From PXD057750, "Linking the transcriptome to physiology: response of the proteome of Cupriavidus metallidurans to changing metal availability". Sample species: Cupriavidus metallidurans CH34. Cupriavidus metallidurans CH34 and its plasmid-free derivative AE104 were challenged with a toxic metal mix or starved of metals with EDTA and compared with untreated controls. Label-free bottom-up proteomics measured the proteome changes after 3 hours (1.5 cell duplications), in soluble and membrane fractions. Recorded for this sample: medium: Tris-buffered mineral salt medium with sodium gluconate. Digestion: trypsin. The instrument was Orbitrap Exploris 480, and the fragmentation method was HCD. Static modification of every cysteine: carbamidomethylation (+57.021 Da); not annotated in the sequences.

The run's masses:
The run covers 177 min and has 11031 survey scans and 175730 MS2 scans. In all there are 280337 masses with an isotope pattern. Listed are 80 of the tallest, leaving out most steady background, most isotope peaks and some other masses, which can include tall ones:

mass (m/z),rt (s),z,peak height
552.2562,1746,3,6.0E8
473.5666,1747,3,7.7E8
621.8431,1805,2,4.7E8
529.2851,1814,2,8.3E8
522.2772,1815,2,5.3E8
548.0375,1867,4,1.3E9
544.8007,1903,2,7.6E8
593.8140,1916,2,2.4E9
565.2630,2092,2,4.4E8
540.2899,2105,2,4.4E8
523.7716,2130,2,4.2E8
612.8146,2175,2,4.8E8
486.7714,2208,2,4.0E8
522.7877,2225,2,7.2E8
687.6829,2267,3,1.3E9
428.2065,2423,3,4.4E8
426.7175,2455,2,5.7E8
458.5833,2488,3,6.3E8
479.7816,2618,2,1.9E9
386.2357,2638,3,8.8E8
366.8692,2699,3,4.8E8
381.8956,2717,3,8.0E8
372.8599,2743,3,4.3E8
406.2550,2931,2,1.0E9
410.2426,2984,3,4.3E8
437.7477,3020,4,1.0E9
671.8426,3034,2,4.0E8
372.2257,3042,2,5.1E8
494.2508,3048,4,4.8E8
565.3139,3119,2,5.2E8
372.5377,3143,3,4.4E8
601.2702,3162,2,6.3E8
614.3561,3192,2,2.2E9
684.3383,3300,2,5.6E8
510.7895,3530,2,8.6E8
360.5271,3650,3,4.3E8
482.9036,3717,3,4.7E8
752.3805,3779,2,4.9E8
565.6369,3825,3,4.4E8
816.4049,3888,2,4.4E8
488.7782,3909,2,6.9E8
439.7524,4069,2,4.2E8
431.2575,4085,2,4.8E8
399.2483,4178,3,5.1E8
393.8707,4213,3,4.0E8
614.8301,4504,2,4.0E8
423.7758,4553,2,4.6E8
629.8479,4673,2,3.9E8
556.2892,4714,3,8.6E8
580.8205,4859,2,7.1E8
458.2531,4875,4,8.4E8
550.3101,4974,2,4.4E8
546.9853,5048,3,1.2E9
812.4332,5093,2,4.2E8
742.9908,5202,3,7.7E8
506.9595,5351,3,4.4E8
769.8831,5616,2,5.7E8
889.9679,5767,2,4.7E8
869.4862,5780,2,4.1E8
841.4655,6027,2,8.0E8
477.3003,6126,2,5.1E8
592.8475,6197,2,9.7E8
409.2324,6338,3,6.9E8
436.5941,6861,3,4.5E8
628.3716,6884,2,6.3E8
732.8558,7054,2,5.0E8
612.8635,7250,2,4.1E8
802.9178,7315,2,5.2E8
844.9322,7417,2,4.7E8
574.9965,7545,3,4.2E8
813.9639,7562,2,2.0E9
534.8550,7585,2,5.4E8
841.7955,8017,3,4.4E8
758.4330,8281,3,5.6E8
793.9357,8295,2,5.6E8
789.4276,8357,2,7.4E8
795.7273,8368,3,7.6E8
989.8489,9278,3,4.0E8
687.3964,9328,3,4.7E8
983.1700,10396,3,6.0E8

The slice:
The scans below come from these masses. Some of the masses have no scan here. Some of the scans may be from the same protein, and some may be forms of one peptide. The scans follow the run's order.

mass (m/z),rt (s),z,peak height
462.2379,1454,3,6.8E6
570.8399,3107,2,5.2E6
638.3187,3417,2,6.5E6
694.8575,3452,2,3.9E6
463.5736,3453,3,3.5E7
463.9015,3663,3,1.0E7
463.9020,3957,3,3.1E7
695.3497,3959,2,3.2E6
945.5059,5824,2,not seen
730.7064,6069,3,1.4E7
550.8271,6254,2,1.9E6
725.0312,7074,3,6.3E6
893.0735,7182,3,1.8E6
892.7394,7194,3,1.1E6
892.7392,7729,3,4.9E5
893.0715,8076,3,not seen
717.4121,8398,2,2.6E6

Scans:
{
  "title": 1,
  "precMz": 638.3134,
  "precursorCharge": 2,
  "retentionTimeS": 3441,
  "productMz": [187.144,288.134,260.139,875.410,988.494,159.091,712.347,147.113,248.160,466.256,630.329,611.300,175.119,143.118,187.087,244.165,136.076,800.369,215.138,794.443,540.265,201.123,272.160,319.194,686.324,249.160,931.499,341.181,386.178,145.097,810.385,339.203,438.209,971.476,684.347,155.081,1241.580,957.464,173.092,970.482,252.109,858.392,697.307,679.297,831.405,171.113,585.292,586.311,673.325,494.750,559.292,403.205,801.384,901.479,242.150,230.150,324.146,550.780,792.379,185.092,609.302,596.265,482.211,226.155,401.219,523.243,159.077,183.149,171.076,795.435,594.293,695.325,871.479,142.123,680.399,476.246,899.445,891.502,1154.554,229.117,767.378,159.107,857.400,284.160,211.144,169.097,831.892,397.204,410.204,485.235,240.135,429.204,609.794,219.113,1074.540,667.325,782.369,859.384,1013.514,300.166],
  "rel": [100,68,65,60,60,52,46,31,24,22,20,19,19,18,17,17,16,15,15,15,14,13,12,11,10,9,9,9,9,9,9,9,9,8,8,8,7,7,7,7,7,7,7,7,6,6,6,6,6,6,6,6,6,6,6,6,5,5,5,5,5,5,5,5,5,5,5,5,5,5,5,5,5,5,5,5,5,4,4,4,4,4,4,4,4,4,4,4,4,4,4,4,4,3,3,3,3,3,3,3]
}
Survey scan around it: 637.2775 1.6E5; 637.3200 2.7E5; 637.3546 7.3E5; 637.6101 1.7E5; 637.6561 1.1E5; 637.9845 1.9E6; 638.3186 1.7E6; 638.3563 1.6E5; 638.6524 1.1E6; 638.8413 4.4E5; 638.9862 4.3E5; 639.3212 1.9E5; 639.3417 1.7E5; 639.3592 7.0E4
Marked peaks: 136.076 [Imm-Y]; 145.097 [TA-CO internal]; 155.081 [TA-H2O internal]; 159.091 [Imm-W]; 173.092 [TA internal]; 175.119 [y1]; 252.109 [HN internal]; 260.139 [a2]; 288.134 [b2]; 386.178 [y3-NH3]; 401.219 [b3]; 403.205 [y3]; 429.204 [y7-H2O^2]; 438.209 [y7^2]; 485.235 [b8-H2O^2]; 494.750 [y8^2]; 540.265 [y4]; 611.300 [y5]; 695.325 [y6-NH3]; 712.347 [y6]; 857.400 [y7-H2O]; 858.392 [y7-NH3]; 875.410 [y7]; 970.482 [y8-H2O]; 971.476 [y8-NH3]; 988.494 [y8]
Candidates, best first:
1. TWLYTAHNNR (secure, 99%)
From: Carboxymethylenebutenolidase (Dienelactone hydrolase) (Rmet_2622, Q1LK27)

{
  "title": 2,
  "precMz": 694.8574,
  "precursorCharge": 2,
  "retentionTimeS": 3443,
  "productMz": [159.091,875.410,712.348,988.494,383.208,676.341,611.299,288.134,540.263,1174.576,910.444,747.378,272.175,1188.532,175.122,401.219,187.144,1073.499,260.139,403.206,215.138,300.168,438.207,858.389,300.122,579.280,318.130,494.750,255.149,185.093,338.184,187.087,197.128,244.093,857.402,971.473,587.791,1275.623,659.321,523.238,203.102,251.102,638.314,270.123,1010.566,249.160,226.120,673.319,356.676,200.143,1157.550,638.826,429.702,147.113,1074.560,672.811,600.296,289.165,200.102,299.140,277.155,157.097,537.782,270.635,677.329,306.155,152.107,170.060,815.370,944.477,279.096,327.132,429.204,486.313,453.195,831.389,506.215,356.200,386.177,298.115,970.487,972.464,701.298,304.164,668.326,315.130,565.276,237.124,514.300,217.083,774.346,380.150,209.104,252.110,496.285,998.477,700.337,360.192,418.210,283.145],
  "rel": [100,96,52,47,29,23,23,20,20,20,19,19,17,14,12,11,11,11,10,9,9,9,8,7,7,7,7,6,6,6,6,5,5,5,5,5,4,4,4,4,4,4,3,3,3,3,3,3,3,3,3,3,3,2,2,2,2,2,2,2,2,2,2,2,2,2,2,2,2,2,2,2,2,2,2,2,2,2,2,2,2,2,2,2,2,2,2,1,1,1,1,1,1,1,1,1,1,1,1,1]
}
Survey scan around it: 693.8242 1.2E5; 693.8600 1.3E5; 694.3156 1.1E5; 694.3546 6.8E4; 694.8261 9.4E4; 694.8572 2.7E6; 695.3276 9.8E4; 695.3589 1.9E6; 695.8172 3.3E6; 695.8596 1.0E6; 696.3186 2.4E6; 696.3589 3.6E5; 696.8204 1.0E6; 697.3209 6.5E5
Compared with scan 1, the neutral mass is about 113.09 Da heavier. Recurring here: that scan's y3, y4, y5, y6, y7, y7^2, y8 and y8^2. Moved by the same mass: scan 1's b2 to 401.219 (b3 here), b3 to 514.300 (b4 here).
Marked peaks: 159.091 [Imm-W]; 175.122 [y1]; 187.144 [a2]; 197.128 [b2-H2O]; 209.104 [AH internal]; 215.138 [b2]; 249.160 [LY-CO internal]; 252.110 [HN internal]; 260.139 [TW-CO internal]; 270.123 [TW-H2O internal]; 272.175 [WL-CO internal]; 277.155 [LY internal]; 288.134 [TW internal]; 289.165 [y2]; 300.168 [WL internal]; 306.155 [y5^2]; 356.676 [y6^2]; 383.208 [b3-H2O]; 386.177 [y3-NH3]; 401.219 [b3]; 403.206 [y3]; 429.204 [y7-H2O^2]; 429.702 [y7-NH3^2]; 438.207 [y7^2]; 494.750 [y8^2]; 496.285 [b4-H2O]; 514.300 [b4]; 523.238 [y4-NH3]; 540.263 [y4]; 579.280 [y9-NH3^2]; 587.791 [y9^2]; 611.299 [y5]; 638.314 [y10^2]; 712.348 [y6]; 857.402 [y7-H2O]; 858.389 [y7-NH3]; 875.410 [y7]; 970.487 [y8-H2O]; 971.473 [y8-NH3]; 988.494 [y8]; 1157.550 [y9-NH3]; 1174.576 [y9]; 1275.623 [y10]
Candidates, best first:
1. ITWLYTAHNNR (secure, 99%)
From: Carboxymethylenebutenolidase (Dienelactone hydrolase) (Rmet_2622, Q1LK27)
Likely co-fragmented peptide: TTDYYAPQFER, 2+, precursor 695.82. Ions: 203.102 [b2]; 304.164 [y2]; 318.130 [b3]; 676.341 [y5]; 747.378 [y6]; 910.444 [y7]; 1073.499 [y8]; 1188.532 [y9]

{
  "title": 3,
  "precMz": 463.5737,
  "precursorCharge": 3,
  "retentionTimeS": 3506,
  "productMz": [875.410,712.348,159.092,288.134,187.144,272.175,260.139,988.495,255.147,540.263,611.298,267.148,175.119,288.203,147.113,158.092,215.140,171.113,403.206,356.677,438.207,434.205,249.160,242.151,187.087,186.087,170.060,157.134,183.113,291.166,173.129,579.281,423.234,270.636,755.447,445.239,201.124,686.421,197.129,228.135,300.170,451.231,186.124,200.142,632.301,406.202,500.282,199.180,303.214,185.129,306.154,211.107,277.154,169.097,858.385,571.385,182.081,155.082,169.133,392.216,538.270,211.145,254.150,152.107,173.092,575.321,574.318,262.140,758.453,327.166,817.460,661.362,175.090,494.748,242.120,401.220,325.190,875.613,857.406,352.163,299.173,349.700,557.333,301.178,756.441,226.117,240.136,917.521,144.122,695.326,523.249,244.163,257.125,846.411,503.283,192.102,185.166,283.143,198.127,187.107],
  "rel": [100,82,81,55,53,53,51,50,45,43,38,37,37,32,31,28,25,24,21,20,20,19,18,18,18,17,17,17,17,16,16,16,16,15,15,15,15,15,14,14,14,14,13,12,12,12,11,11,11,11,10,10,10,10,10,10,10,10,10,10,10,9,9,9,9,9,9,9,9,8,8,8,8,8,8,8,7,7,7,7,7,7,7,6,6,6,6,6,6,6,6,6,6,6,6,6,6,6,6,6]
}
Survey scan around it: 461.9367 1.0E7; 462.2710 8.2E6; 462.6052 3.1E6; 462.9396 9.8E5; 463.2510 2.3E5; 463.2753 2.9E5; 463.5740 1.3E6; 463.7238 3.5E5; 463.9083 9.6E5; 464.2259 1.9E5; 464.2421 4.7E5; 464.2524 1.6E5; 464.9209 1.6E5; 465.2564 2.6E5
The same neutral mass as scan 2, in a different charge state. Shared peaks include scan 2's y5, y5^2, y6, y6^2, y7, y7^2, y8 and y8^2.
Marked peaks: 158.092 [y1-NH3]; 159.092 [Imm-W]; 175.119 [y1]; 187.144 [a2]; 197.129 [b2-H2O]; 215.140 [b2]; 270.636 [y4^2]; 306.154 [y5^2]; 356.677 [y6^2]; 401.220 [b3]; 403.206 [y3]; 438.207 [y7^2]; 494.748 [y8^2]; 540.263 [y4]; 579.281 [y9-NH3^2]; 611.298 [y5]; 695.326 [y6-NH3]; 712.348 [y6]; 857.406 [y7-H2O]; 858.385 [y7-NH3]; 875.410 [y7]; 988.495 [y8]
Candidates, best first:
1. ITWLYTAHNNR (secure, 99%)
From: Carboxymethylenebutenolidase (Dienelactone hydrolase) (Rmet_2622, Q1LK27)

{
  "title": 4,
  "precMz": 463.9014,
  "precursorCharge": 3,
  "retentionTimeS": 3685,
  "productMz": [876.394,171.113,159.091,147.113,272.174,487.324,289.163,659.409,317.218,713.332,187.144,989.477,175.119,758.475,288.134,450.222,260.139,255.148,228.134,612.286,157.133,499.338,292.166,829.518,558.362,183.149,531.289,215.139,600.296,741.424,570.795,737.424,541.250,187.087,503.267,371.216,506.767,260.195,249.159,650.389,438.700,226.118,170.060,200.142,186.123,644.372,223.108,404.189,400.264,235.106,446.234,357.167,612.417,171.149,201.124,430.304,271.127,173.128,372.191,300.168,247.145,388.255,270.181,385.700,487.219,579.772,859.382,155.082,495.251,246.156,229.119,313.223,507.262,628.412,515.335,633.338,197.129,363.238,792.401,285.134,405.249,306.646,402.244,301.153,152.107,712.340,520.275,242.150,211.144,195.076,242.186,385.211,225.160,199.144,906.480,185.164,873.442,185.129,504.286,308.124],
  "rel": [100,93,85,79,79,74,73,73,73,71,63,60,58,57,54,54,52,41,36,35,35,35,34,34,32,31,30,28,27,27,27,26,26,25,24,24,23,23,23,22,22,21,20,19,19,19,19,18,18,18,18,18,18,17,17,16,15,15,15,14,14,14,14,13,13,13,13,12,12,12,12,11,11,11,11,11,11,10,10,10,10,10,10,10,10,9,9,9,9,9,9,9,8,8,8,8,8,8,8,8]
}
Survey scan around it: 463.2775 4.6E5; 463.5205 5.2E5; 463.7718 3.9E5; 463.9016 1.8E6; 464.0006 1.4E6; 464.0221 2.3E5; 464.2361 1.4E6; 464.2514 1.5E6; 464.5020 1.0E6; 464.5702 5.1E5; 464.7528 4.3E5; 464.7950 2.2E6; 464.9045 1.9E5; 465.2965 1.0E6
Against scan 2, this peptide measures about 0.98 Da heavier. Recurring here: that scan's b2, y1 and y2. Shifted by that mass, divided by the ion's charge: scan 2's y3 to 404.189, y4 to 541.250, y5 to 612.286, y5^2 to 306.646, y6 to 713.332.
Marked peaks: 159.091 [Imm-W]; 175.119 [y1]; 187.144 [a2]; 197.129 [b2-H2O]; 215.139 [b2]; 271.127 [y4^2]; 289.163 [y2]; 306.646 [y5^2]; 357.167 [y6^2]; 404.189 [y3]; 438.700 [y7^2]; 541.250 [y4]; 579.772 [y9-NH3^2]; 612.286 [y5]; 713.332 [y6]; 876.394 [y7]; 989.477 [y8]
Candidates, best first:
1. ITWLYTAHN(deam)NR (probable, 90%)
2. ITWLYTAHNN(deam)R (outside chance, 5%)
From: Carboxymethylenebutenolidase (Dienelactone hydrolase) (Rmet_2622, Q1LK27)

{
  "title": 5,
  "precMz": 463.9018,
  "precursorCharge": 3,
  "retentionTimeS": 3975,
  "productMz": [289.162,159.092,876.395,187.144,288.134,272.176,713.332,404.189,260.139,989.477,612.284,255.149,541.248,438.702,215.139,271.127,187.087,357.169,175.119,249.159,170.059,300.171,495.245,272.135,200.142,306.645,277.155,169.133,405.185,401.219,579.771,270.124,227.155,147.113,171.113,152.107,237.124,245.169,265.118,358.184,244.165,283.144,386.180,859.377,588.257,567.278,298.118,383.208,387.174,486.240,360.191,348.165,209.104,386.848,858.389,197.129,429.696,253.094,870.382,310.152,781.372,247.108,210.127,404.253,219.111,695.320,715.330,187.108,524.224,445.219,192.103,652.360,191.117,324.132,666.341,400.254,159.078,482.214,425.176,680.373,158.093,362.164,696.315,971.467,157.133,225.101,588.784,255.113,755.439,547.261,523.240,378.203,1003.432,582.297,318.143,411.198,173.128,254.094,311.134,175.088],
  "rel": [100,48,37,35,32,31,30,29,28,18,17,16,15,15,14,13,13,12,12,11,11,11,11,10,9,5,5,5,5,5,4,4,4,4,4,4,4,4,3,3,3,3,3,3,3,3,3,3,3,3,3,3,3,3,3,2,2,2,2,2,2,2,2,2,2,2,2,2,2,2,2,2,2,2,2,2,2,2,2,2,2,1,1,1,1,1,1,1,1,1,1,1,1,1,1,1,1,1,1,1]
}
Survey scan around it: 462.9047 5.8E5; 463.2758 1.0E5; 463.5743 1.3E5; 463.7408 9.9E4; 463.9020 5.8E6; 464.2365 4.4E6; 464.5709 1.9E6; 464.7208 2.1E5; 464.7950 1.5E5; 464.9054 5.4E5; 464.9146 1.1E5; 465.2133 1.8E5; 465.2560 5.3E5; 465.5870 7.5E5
Same precursor as scan 4, but 5 min later. Recurring here: scan 4's y4^2, y5, y5^2, y6, y6^2, y7, y7^2 and y8.
Marked peaks: 158.093 [y1-NH3]; 159.092 [Imm-W]; 175.119 [y1]; 187.144 [a2]; 197.129 [b2-H2O]; 209.104 [AH internal]; 215.139 [b2]; 237.124 [YT-CO internal]; 247.108 [YT-H2O internal]; 249.159 [LY-CO internal]; 253.094 [HN(deam) internal]; 260.139 [TW-CO internal]; 265.118 [YT internal]; 270.124 [TW-H2O internal]; 271.127 [y4^2]; 272.135 [y2-NH3]; 272.176 [WL-CO internal]; 277.155 [LY internal]; 288.134 [TW internal]; 289.162 [y2]; 300.171 [WL internal]; 306.645 [y5^2]; 310.152 [TAH internal]; 324.132 [AHN(deam) internal]; 348.165 [y6-H2O^2]; 357.169 [y6^2]; 360.191 [LYT-H2O internal]; 378.203 [LYT internal]; 383.208 [b3-H2O]; 386.180 [y3-H2O]; 401.219 [b3]; 404.189 [y3]; 425.176 [TAHN(deam) internal]; 429.696 [y7-H2O^2]; 438.702 [y7^2]; 486.240 [y8-H2O^2]; 495.245 [y8^2]; 523.240 [y4-H2O]; 524.224 [y4-NH3]; 541.248 [y4]; 579.771 [y9-NH3^2]; 612.284 [y5]; 695.320 [y6-H2O]; 713.332 [y6]; 858.389 [y7-H2O]; 859.377 [y7-NH3]; 876.395 [y7]; 971.467 [y8-H2O]; 989.477 [y8]
Candidates, best first:
1. ITWLYTAHN(deam)NR (secure, 99%)
From: Carboxymethylenebutenolidase (Dienelactone hydrolase) (Rmet_2622, Q1LK27)

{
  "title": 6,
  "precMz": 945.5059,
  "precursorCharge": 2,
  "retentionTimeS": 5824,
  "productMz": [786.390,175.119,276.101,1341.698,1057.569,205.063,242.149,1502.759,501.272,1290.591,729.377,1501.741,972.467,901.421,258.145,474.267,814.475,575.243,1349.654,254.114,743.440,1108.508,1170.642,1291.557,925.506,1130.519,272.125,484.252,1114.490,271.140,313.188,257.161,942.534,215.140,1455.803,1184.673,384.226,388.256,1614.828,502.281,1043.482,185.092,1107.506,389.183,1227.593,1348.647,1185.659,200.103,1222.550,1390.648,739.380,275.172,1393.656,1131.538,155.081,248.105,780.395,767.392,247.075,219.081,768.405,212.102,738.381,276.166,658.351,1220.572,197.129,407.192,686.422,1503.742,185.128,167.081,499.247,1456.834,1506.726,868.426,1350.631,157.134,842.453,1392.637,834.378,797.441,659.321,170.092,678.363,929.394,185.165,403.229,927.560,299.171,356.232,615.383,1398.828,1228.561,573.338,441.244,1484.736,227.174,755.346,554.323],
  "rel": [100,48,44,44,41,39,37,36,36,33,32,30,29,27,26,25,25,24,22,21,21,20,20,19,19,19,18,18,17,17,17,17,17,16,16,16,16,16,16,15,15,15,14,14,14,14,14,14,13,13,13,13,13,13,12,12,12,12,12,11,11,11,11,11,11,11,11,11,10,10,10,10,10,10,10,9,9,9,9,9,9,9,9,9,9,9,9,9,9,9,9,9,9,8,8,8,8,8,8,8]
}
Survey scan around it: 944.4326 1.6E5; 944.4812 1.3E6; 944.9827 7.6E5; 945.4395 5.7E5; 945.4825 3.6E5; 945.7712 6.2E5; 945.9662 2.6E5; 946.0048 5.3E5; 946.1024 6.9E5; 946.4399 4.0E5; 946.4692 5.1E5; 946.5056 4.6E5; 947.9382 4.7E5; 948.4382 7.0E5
Marked peaks: 167.081 [b2-H2O]; 185.092 [b2]; 254.114 [b3-H2O]; 257.161 [y2-H2O]; 258.145 [y2-NH3]; 272.125 [b3]; 275.172 [y2]; 388.256 [y3]; 575.243 [b6-H2O]; 615.383 [y5]; 686.422 [y6]; 797.441 [y7-NH3]; 814.475 [y7]; 927.560 [y8]; 1184.673 [y10]; 1455.803 [y13]; 1484.736 [b14-H2O]; 1502.759 [b14]
Candidates, best first:
1. PSSYGTIQELQANIIQK (secure, 99%)
From: Carboxymethylenebutenolidase (Dienelactone hydrolase) (Rmet_2622, Q1LK27)

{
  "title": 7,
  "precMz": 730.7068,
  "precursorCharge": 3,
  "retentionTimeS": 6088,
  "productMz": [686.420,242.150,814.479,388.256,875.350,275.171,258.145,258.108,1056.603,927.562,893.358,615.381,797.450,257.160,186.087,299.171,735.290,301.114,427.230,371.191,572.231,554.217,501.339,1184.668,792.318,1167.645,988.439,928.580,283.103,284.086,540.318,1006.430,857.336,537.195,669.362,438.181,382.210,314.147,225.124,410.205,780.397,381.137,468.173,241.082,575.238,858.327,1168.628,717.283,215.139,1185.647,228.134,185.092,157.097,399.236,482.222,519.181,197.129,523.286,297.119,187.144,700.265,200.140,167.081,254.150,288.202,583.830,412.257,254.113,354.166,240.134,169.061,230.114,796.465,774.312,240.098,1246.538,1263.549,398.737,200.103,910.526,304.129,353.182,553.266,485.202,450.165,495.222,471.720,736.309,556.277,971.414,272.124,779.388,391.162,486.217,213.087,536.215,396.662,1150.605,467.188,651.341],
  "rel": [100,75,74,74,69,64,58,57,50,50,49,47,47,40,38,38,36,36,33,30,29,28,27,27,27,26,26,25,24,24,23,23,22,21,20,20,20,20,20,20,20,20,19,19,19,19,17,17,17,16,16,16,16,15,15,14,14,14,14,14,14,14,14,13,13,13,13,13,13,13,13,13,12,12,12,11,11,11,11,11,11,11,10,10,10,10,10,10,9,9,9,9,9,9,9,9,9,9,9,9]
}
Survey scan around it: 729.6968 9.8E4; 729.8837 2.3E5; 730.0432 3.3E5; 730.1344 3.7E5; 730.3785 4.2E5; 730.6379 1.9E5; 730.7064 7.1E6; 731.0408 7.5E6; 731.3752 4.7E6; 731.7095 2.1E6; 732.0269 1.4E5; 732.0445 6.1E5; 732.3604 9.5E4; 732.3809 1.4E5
Relative to scan 6, the neutral mass is about 300.10 Da heavier. Shared peaks include that scan's y2, y3, y5, y6, y7, y8 and y10. Moved by the same mass: that scan's b2 to 485.202 (b5 here), b3 to 572.231 (b6 here).
Marked peaks: 157.097 [PS-CO internal]; 167.081 [PS-H2O internal]; 169.061 [b2-NH3]; 185.092 [PS internal]; 186.087 [b2]; 187.144 [TI-CO internal]; 197.129 [TI-H2O internal]; 200.103 [QA internal]; 200.140 [NI-CO internal]; 213.087 [DP internal]; 215.139 [TI internal]; 228.134 [NI internal]; 230.114 [QE-CO internal]; 240.098 [QE-H2O internal]; 242.150 [IQ internal]; 254.113 [PSS-H2O internal]; 257.160 [y2-H2O]; 258.108 [QE internal]; 258.145 [y2-NH3]; 272.124 [PSS internal]; 275.171 [y2]; 283.103 [b3-H2O]; 284.086 [b3-NH3]; 299.171 [ANI internal]; 301.114 [b3]; 314.147 [QAN internal]; 353.182 [IQE-H2O internal]; 371.191 [IQE internal]; 381.137 [b4-NH3]; 388.256 [y3]; 412.257 [ANII internal]; 427.230 [LQAN internal]; 467.188 [b5-H2O]; 468.173 [b5-NH3]; 485.202 [b5]; 501.339 [y4]; 554.217 [b6-H2O]; 572.231 [b6]; 583.830 [y10-H2O^2]; 615.381 [y5]; 686.420 [y6]; 717.283 [b7-H2O]; 735.290 [b7]; 774.312 [b8-H2O]; 792.318 [b8]; 797.450 [y7-NH3]; 814.479 [y7]; 875.350 [b9-H2O]; 893.358 [b9]; 910.526 [y8-NH3]; 927.562 [y8]; 988.439 [b10-H2O]; 1056.603 [y9]; 1167.645 [y10-NH3]; 1184.668 [y10]; 1263.549 [b12]
Candidates, best first:
1. QGDPSSYGTIQELQANIIQK (secure, 99%)
From: Carboxymethylenebutenolidase (Dienelactone hydrolase) (Rmet_2622, Q1LK27)

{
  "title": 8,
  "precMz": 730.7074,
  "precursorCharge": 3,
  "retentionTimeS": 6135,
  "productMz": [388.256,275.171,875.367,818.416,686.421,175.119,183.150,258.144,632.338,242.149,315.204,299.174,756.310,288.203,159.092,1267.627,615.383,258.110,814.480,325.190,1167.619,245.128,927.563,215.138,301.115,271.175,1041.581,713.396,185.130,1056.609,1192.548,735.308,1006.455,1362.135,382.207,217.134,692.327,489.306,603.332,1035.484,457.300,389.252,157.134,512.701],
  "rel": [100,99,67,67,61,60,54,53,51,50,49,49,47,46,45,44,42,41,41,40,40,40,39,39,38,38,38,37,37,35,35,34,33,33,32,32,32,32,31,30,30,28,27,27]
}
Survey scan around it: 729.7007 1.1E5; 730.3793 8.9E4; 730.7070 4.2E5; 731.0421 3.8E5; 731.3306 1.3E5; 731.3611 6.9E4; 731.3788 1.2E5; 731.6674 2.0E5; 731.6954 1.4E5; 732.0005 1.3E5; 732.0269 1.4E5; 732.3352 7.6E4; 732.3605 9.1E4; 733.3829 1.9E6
The same precursor as scan 7. Recurring here: that scan's b3, y2, y3, y5, y6, y7, y8 and y9.
Marked peaks: 258.144 [y2-NH3]; 275.171 [y2]; 299.174 [ANI internal]; 301.115 [b3]; 388.256 [y3]; 615.383 [y5]; 686.421 [y6]; 814.480 [y7]; 927.563 [y8]; 1006.455 [b10]; 1056.609 [y9]
Candidates, best first:
1. QGDPSSYGTIQELQANIIQK (secure, 99%)
From: Carboxymethylenebutenolidase (Dienelactone hydrolase) (Rmet_2622, Q1LK27)

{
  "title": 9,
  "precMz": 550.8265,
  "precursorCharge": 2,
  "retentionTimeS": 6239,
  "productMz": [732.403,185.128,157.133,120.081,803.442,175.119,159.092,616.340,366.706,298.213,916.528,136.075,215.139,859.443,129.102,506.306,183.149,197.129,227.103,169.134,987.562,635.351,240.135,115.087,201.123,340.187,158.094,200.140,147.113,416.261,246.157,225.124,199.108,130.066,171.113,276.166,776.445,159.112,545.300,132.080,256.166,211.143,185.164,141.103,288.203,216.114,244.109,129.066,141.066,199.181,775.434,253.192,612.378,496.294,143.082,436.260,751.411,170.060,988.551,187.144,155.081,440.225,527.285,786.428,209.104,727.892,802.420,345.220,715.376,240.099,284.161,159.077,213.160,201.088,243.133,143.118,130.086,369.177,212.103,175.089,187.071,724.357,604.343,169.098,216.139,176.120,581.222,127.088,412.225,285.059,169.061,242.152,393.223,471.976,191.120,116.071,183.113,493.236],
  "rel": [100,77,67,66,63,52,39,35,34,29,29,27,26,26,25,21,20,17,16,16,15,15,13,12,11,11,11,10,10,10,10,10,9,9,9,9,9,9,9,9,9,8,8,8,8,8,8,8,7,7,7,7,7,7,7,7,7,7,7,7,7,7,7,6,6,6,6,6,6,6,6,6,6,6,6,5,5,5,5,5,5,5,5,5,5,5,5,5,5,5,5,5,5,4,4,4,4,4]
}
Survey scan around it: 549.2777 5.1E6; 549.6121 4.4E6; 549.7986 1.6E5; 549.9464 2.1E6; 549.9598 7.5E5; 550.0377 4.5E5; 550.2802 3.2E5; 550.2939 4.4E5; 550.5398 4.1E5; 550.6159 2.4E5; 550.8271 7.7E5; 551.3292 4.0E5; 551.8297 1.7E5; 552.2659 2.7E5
Marked peaks: 120.081 [Imm-F]; 141.103 [AP-CO internal]; 157.133 [a2]; 158.094 [y1-NH3]; 169.098 [AP internal]; 175.119 [y1]; 185.128 [b2]; 199.108 [PE-CO internal]; 215.139 [EL-CO internal]; 225.124 [EL-H2O internal]; 227.103 [PE internal]; 243.133 [EL internal]; 246.157 [y2]; 256.166 [AIA internal]; 298.213 [b3]; 340.187 [PEL internal]; 366.706 [y6^2]; 393.223 [y3]; 506.306 [y4]; 635.351 [y5]; 715.376 [y6-NH3]; 732.403 [y6]; 803.442 [y7]; 916.528 [y8]; 987.562 [y9]
Candidates, best first:
1. LAIAPELFAR (secure, 99%)
From: Carboxymethylenebutenolidase (Dienelactone hydrolase) (Rmet_2622, Q1LK27)

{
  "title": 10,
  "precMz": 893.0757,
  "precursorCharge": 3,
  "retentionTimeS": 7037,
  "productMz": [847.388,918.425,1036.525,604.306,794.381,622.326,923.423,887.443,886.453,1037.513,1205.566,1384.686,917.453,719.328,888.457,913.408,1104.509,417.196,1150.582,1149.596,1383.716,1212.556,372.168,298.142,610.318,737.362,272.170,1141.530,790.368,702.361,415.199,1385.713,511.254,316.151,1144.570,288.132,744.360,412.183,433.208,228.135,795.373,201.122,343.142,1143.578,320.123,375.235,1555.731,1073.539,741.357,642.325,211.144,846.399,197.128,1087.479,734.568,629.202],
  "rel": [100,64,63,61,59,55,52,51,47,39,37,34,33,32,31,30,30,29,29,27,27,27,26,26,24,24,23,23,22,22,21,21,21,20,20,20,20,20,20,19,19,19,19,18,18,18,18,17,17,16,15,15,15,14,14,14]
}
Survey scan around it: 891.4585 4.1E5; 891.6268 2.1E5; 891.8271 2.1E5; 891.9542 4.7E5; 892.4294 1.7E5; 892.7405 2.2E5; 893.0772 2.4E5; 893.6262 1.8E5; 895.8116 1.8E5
Marked peaks: 197.128 [b2]; 298.142 [DLS-H2O internal]; 316.151 [DLS internal]; 375.235 [y3]; 412.183 [PDAQ internal]; 415.199 [y9-H2O^2]; 511.254 [b5]; 604.306 [y6]; 610.318 [b6]; 719.328 [y7]; 741.357 [b7]; 790.368 [y8]; 847.388 [y9]; 913.408 [b9]; 918.425 [y10]; 1087.479 [y11-NH3]; 1104.509 [y11]; 1141.530 [b11]; 1205.566 [y12]; 1212.556 [b12]
Candidates, best first:
1. VPDAQVMGDLDACVTWAGAN(deam)GGDLSR isolated at M+1 (probable, 90%)
From: Carboxymethylenebutenolidase (Dienelactone hydrolase) (Rmet_2622, Q1LK27)

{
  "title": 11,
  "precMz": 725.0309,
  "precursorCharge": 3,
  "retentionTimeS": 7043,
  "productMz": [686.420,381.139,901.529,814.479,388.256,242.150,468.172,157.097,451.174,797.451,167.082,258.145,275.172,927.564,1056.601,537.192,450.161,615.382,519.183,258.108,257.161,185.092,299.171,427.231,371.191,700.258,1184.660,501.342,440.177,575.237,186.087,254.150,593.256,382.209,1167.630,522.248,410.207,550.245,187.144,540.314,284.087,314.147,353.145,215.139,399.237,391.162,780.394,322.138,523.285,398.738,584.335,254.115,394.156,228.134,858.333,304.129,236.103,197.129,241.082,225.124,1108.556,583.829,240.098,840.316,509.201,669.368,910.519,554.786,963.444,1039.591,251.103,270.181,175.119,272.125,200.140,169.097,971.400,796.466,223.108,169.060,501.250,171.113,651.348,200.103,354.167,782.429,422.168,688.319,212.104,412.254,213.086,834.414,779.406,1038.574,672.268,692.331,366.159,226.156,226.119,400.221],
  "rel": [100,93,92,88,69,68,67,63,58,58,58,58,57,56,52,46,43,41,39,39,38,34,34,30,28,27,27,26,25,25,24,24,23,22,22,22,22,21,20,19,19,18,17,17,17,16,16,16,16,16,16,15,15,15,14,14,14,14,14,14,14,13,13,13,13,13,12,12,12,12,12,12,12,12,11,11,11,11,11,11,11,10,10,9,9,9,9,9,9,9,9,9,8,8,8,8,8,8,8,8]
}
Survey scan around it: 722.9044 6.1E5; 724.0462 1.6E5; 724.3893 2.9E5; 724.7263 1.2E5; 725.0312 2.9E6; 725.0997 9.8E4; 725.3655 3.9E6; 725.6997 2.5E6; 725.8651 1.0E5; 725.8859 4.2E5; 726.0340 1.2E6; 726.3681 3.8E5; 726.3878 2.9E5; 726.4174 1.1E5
Compared with scan 7, this peptide measures about 17.03 Da lighter. Shared peaks include scan 7's y3, y4, y5, y6, y7, y8, y9 and y10. Shifted by that mass: that scan's b2 to 169.060, b3 to 284.087, b5 to 468.172.
Marked peaks: 157.097 [PS-CO internal]; 167.082 [PS-H2O internal]; 169.060 [b2]; 185.092 [PS internal]; 186.087 [AN internal]; 187.144 [TI-CO internal]; 197.129 [TI-H2O internal]; 200.103 [QA internal]; 200.140 [NI-CO internal]; 213.086 [DP internal]; 215.139 [TI internal]; 223.108 [SY-CO internal]; 228.134 [NI internal]; 240.098 [QE-H2O internal]; 242.150 [IQ internal]; 251.103 [SY internal]; 254.115 [PSS-H2O internal]; 257.161 [y2-H2O]; 258.108 [QE internal]; 258.145 [y2-NH3]; 272.125 [PSS internal]; 275.172 [y2]; 284.087 [b3]; 299.171 [ANI internal]; 304.129 [YGT-H2O internal]; 314.147 [QAN internal]; 322.138 [YGT internal]; 353.145 [a4]; 371.191 [IQE internal]; 381.139 [b4]; 388.256 [y3]; 400.221 [GTIQ internal]; 412.254 [ANII internal]; 427.231 [LQAN internal]; 440.177 [a5]; 450.161 [b5-H2O]; 468.172 [b5]; 501.342 [y4]; 537.192 [b6-H2O]; 583.829 [y10-H2O^2]; 584.335 [y10-H2O^2 iso1]; 593.256 [PSSYGT internal]; 615.382 [y5]; 686.420 [y6]; 700.258 [b7-H2O]; 797.451 [y7-NH3]; 814.479 [y7]; 858.333 [b9-H2O]; 927.564 [y8]; 1056.601 [y9]; 1167.630 [y10-NH3]; 1184.660 [y10]
Candidates, best first:
1. (pyro)-QGDPSSYGTIQELQANIIQK (secure, 99%)
From: Carboxymethylenebutenolidase (Dienelactone hydrolase) (Rmet_2622, Q1LK27)

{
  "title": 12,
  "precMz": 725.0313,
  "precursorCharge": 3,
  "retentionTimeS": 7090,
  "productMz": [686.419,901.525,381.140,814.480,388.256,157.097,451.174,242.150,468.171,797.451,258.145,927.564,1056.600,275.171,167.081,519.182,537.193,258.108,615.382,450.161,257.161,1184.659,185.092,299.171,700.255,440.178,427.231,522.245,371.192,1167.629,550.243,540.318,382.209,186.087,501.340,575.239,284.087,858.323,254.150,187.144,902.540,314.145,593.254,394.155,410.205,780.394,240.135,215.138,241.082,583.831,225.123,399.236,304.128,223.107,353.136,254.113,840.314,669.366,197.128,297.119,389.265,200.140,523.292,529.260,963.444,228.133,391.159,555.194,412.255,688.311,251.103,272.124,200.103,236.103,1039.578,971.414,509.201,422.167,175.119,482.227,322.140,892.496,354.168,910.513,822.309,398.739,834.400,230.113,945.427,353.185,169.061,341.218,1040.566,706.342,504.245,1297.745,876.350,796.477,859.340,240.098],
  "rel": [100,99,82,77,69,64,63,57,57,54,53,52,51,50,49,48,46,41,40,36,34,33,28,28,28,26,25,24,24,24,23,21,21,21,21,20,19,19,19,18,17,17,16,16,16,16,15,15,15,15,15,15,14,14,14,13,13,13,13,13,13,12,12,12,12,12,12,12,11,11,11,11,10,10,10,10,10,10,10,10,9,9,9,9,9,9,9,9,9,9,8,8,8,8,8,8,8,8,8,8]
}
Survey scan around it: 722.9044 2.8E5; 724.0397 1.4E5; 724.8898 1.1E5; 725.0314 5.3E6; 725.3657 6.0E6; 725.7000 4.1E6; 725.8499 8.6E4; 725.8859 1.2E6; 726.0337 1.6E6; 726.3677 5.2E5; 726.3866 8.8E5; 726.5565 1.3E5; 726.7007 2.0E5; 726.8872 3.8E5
Same precursor as scan 11. Recurring here: that scan's y3, y4, y5, y6, y7, y8, y9 and y10.
Marked peaks: 157.097 [PS-CO internal]; 167.081 [PS-H2O internal]; 169.061 [b2]; 185.092 [PS internal]; 186.087 [AN internal]; 187.144 [TI-CO internal]; 197.128 [TI-H2O internal]; 200.103 [QA internal]; 200.140 [NI-CO internal]; 215.138 [TI internal]; 223.107 [SY-CO internal]; 228.133 [NI internal]; 230.113 [QE-CO internal]; 240.098 [QE-H2O internal]; 242.150 [IQ internal]; 251.103 [SY internal]; 254.113 [PSS-H2O internal]; 257.161 [y2-H2O]; 258.108 [QE internal]; 258.145 [y2-NH3]; 272.124 [PSS internal]; 275.171 [y2]; 284.087 [b3]; 299.171 [ANI internal]; 304.128 [YGT-H2O internal]; 314.145 [QAN internal]; 322.140 [YGT internal]; 341.218 [NII internal]; 353.185 [IQE-H2O internal]; 371.192 [IQE internal]; 381.140 [b4]; 388.256 [y3]; 412.255 [ANII internal]; 427.231 [LQAN internal]; 440.178 [a5]; 450.161 [b5-H2O]; 468.171 [b5]; 501.340 [y4]; 537.193 [b6-H2O]; 583.831 [y10-H2O^2]; 593.254 [PSSYGT internal]; 615.382 [y5]; 686.419 [y6]; 700.255 [b7-H2O]; 797.451 [y7-NH3]; 814.480 [y7]; 858.323 [b9-H2O]; 927.564 [y8]; 971.414 [b10-H2O]; 1039.578 [y9-NH3]; 1056.600 [y9]; 1167.629 [y10-NH3]; 1184.659 [y10]; 1297.745 [y11]
Candidates, best first:
1. (pyro)-QGDPSSYGTIQELQANIIQK (secure, 99%)
From: Carboxymethylenebutenolidase (Dienelactone hydrolase) (Rmet_2622, Q1LK27)

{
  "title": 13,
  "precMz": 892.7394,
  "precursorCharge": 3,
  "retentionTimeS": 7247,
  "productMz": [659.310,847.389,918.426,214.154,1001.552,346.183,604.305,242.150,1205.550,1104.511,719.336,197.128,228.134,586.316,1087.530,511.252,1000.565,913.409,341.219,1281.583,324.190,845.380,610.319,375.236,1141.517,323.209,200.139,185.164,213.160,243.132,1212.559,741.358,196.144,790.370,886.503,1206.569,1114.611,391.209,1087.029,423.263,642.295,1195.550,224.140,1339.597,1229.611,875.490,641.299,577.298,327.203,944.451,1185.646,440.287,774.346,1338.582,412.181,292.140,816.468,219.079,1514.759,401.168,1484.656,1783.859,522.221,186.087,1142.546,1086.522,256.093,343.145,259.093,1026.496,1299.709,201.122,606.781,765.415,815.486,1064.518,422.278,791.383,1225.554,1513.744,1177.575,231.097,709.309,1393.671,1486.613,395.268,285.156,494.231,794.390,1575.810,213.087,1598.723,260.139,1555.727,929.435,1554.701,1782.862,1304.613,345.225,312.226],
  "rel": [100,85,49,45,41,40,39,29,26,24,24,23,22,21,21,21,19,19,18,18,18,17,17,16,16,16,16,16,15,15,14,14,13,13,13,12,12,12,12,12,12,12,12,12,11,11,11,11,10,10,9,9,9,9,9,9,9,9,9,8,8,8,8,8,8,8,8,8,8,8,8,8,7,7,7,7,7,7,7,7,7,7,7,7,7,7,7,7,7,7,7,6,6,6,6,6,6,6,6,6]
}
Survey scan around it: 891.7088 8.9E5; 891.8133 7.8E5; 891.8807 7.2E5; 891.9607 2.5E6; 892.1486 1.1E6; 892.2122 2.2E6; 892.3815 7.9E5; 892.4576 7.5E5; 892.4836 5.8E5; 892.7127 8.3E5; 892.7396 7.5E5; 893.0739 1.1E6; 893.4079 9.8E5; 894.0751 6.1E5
Marked peaks: 197.128 [b2]; 375.236 [y3]; 401.168 [GDLD internal]; 412.181 [PDAQ internal]; 494.231 [b5-NH3]; 511.252 [b5]; 604.305 [y6]; 610.319 [b6]; 642.295 [PDAQVM internal]; 719.336 [y7]; 741.358 [b7]; 790.370 [y8]; 847.389 [y9]; 913.409 [b9]; 918.426 [y10]; 1026.496 [b10]; 1104.511 [y11]; 1141.517 [b11]; 1205.550 [y12]; 1212.559 [b12]; 1304.613 [y13]; 1554.701 [b15-H2O]
Candidates, best first:
1. VPDAQVMGDLDACVTWAGAN(deam)GGDLSR (secure, 99%)
From: Carboxymethylenebutenolidase (Dienelactone hydrolase) (Rmet_2622, Q1LK27)

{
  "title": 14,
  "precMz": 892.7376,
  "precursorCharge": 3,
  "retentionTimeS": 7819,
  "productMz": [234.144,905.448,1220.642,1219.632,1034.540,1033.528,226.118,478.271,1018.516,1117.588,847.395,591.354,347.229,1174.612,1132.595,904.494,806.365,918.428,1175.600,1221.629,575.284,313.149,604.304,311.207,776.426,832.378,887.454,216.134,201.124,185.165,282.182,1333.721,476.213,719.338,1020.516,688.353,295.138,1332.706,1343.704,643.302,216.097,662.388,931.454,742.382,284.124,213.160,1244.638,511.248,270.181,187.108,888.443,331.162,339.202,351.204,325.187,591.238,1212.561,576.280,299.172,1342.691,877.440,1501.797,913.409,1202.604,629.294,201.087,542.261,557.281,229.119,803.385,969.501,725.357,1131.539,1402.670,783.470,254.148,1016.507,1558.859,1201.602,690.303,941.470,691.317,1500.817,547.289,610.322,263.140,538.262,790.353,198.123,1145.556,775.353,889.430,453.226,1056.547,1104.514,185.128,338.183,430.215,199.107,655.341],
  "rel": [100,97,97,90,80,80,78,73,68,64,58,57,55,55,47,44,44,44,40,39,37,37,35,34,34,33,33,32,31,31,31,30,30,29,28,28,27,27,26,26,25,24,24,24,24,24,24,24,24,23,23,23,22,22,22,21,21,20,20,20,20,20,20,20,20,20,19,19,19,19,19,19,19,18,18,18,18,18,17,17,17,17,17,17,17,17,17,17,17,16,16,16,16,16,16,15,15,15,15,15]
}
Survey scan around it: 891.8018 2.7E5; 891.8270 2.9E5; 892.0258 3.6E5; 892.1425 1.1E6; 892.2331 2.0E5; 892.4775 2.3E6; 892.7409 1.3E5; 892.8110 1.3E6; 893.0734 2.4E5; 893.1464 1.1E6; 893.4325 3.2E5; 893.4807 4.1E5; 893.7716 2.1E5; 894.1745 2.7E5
Same precursor as scan 13, but 10 min later. The peaks in common include that scan's b6, b9, b12, y6, y7, y9, y10 and y11.
Marked peaks: 511.248 [b5]; 547.289 [y5]; 604.304 [y6]; 610.322 [b6]; 719.338 [y7]; 847.395 [y9]; 913.409 [b9]; 918.428 [y10]; 1104.514 [y11]; 1212.561 [b12]
Candidates, best first:
1. VPDAQVMGDLDACVTWAGAN(deam)GGDLSR (probable, 90%)
From: Carboxymethylenebutenolidase (Dienelactone hydrolase) (Rmet_2622, Q1LK27)

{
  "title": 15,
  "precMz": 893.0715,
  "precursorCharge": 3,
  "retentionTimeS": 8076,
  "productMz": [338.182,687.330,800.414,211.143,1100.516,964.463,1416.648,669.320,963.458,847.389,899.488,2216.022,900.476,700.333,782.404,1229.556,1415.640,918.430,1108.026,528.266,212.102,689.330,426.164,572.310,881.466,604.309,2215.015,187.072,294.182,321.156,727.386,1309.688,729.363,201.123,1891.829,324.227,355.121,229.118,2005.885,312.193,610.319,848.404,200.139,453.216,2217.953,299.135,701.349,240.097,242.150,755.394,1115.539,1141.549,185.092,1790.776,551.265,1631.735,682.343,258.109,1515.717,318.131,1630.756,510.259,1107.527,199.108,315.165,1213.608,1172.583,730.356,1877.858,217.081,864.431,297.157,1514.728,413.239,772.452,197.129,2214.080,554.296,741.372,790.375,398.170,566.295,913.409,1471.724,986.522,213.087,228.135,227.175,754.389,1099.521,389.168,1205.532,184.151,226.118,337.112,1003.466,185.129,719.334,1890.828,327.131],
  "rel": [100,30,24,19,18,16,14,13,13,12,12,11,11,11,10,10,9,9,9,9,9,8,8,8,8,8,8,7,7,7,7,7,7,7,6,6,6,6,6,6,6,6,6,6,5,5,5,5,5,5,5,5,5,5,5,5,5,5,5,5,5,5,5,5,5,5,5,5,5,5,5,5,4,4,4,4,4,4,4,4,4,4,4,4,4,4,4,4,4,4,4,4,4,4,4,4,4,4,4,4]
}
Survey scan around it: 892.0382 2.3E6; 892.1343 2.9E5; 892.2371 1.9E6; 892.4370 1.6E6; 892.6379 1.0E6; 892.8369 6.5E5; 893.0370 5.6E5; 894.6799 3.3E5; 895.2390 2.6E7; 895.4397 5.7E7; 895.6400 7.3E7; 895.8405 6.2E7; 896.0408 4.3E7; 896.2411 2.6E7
Marked peaks: 197.129 [b2]; 604.309 [y6]; 610.319 [b6]; 719.334 [y7]; 741.372 [b7]; 790.375 [y8]; 847.389 [y9]; 913.409 [b9]; 918.430 [y10]
Candidates, best first:
1. VPDAQVMGDLDACVTWAGAN(deam)GGDLSR isolated at M+1 (uncertain, 40%)
From: Carboxymethylenebutenolidase (Dienelactone hydrolase) (Rmet_2622, Q1LK27), if the peptide is right

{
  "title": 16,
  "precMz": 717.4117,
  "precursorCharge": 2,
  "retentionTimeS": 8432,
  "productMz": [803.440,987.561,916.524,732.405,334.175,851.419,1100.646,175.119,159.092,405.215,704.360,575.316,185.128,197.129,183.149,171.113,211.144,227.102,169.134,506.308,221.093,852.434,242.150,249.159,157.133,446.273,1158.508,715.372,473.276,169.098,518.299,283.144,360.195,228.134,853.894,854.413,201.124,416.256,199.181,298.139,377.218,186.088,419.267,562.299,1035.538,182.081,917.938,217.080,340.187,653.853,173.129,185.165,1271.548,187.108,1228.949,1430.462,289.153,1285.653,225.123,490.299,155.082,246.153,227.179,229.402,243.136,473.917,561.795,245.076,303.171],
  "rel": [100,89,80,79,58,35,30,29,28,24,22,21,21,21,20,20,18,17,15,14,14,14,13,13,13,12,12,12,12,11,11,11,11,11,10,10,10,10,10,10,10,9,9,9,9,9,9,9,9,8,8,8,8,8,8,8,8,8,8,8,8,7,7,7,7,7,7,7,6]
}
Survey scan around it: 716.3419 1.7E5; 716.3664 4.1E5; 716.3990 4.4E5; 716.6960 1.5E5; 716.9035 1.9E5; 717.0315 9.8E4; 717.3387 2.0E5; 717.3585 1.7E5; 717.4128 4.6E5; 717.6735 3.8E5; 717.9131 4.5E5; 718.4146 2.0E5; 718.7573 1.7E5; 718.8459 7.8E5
Relative to scan 9, the neutral mass is about 333.17 Da heavier. Recurring here: that scan's y1, y2, y4, y6, y7, y8 and y9. Moved by the same mass: that scan's b2 to 518.299 (b5 here).
Marked peaks: 157.133 [LA-CO internal]; 169.098 [AP internal]; 171.113 [b2]; 175.119 [y1]; 185.128 [LA internal]; 221.093 [GY internal]; 225.123 [EL-H2O internal]; 227.102 [PE internal]; 243.136 [EL internal]; 246.153 [y2]; 298.139 [APE internal]; 334.175 [b3]; 340.187 [PEL internal]; 405.215 [GYLA internal]; 490.299 [a5]; 506.308 [y4]; 518.299 [b5]; 715.372 [y6-NH3]; 732.405 [y6]; 803.440 [y7]; 916.524 [y8]; 987.561 [y9]; 1100.646 [y10]
Candidates, best first:
1. LGYLAIAPELFAR (secure, 99%)
From: Carboxymethylenebutenolidase (Dienelactone hydrolase) (Rmet_2622, Q1LK27)

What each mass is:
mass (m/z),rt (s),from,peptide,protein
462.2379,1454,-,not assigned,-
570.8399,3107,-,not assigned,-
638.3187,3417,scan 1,TWLYTAHNNR,Carboxymethylenebutenolidase (Dienelactone hydrolase) (Q1LK27)
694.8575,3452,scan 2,ITWLYTAHNNR,Carboxymethylenebutenolidase (Dienelactone hydrolase) (Q1LK27)
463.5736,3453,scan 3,ITWLYTAHNNR,Carboxymethylenebutenolidase (Dienelactone hydrolase) (Q1LK27)
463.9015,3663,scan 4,ITWLYTAHN(deam)NR (site uncertain),Carboxymethylenebutenolidase (Dienelactone hydrolase) (Q1LK27)
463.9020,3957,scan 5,ITWLYTAHN(deam)NR,Carboxymethylenebutenolidase (Dienelactone hydrolase) (Q1LK27)
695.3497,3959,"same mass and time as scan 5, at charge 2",ITWLYTAHN(deam)NR,Carboxymethylenebutenolidase (Dienelactone hydrolase) (Q1LK27)
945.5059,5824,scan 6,PSSYGTIQELQANIIQK,Carboxymethylenebutenolidase (Dienelactone hydrolase) (Q1LK27)
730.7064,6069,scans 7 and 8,QGDPSSYGTIQELQANIIQK,Carboxymethylenebutenolidase (Dienelactone hydrolase) (Q1LK27)
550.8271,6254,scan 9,LAIAPELFAR,Carboxymethylenebutenolidase (Dienelactone hydrolase) (Q1LK27)
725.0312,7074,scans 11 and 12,(pyro)-QGDPSSYGTIQELQANIIQK,Carboxymethylenebutenolidase (Dienelactone hydrolase) (Q1LK27)
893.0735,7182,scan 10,VPDAQVMGDLDACVTWAGAN(deam)GGDLSR isolated at M+1,Carboxymethylenebutenolidase (Dienelactone hydrolase) (Q1LK27)
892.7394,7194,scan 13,VPDAQVMGDLDACVTWAGAN(deam)GGDLSR,Carboxymethylenebutenolidase (Dienelactone hydrolase) (Q1LK27)
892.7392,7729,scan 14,VPDAQVMGDLDACVTWAGAN(deam)GGDLSR,Carboxymethylenebutenolidase (Dienelactone hydrolase) (Q1LK27)
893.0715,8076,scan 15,VPDAQVMGDLDACVTWAGAN(deam)GGDLSR isolated at M+1 (only a guess),"Carboxymethylenebutenolidase (Dienelactone hydrolase) (Q1LK27), if the peptide is right"
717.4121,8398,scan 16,LGYLAIAPELFAR,Carboxymethylenebutenolidase (Dienelactone hydrolase) (Q1LK27)

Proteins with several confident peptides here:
- Scans 1, 2, 3, 4, 5, 6, 7, 8, 9, 10, 11, 12, 13, 14 and 16: 7 peptides of Carboxymethylenebutenolidase (Dienelactone hydrolase) (Rmet_2622, Q1LK27). These scans cover residues 101-159 and 171-181 of its 291 residues. Scan 15 may belong here too.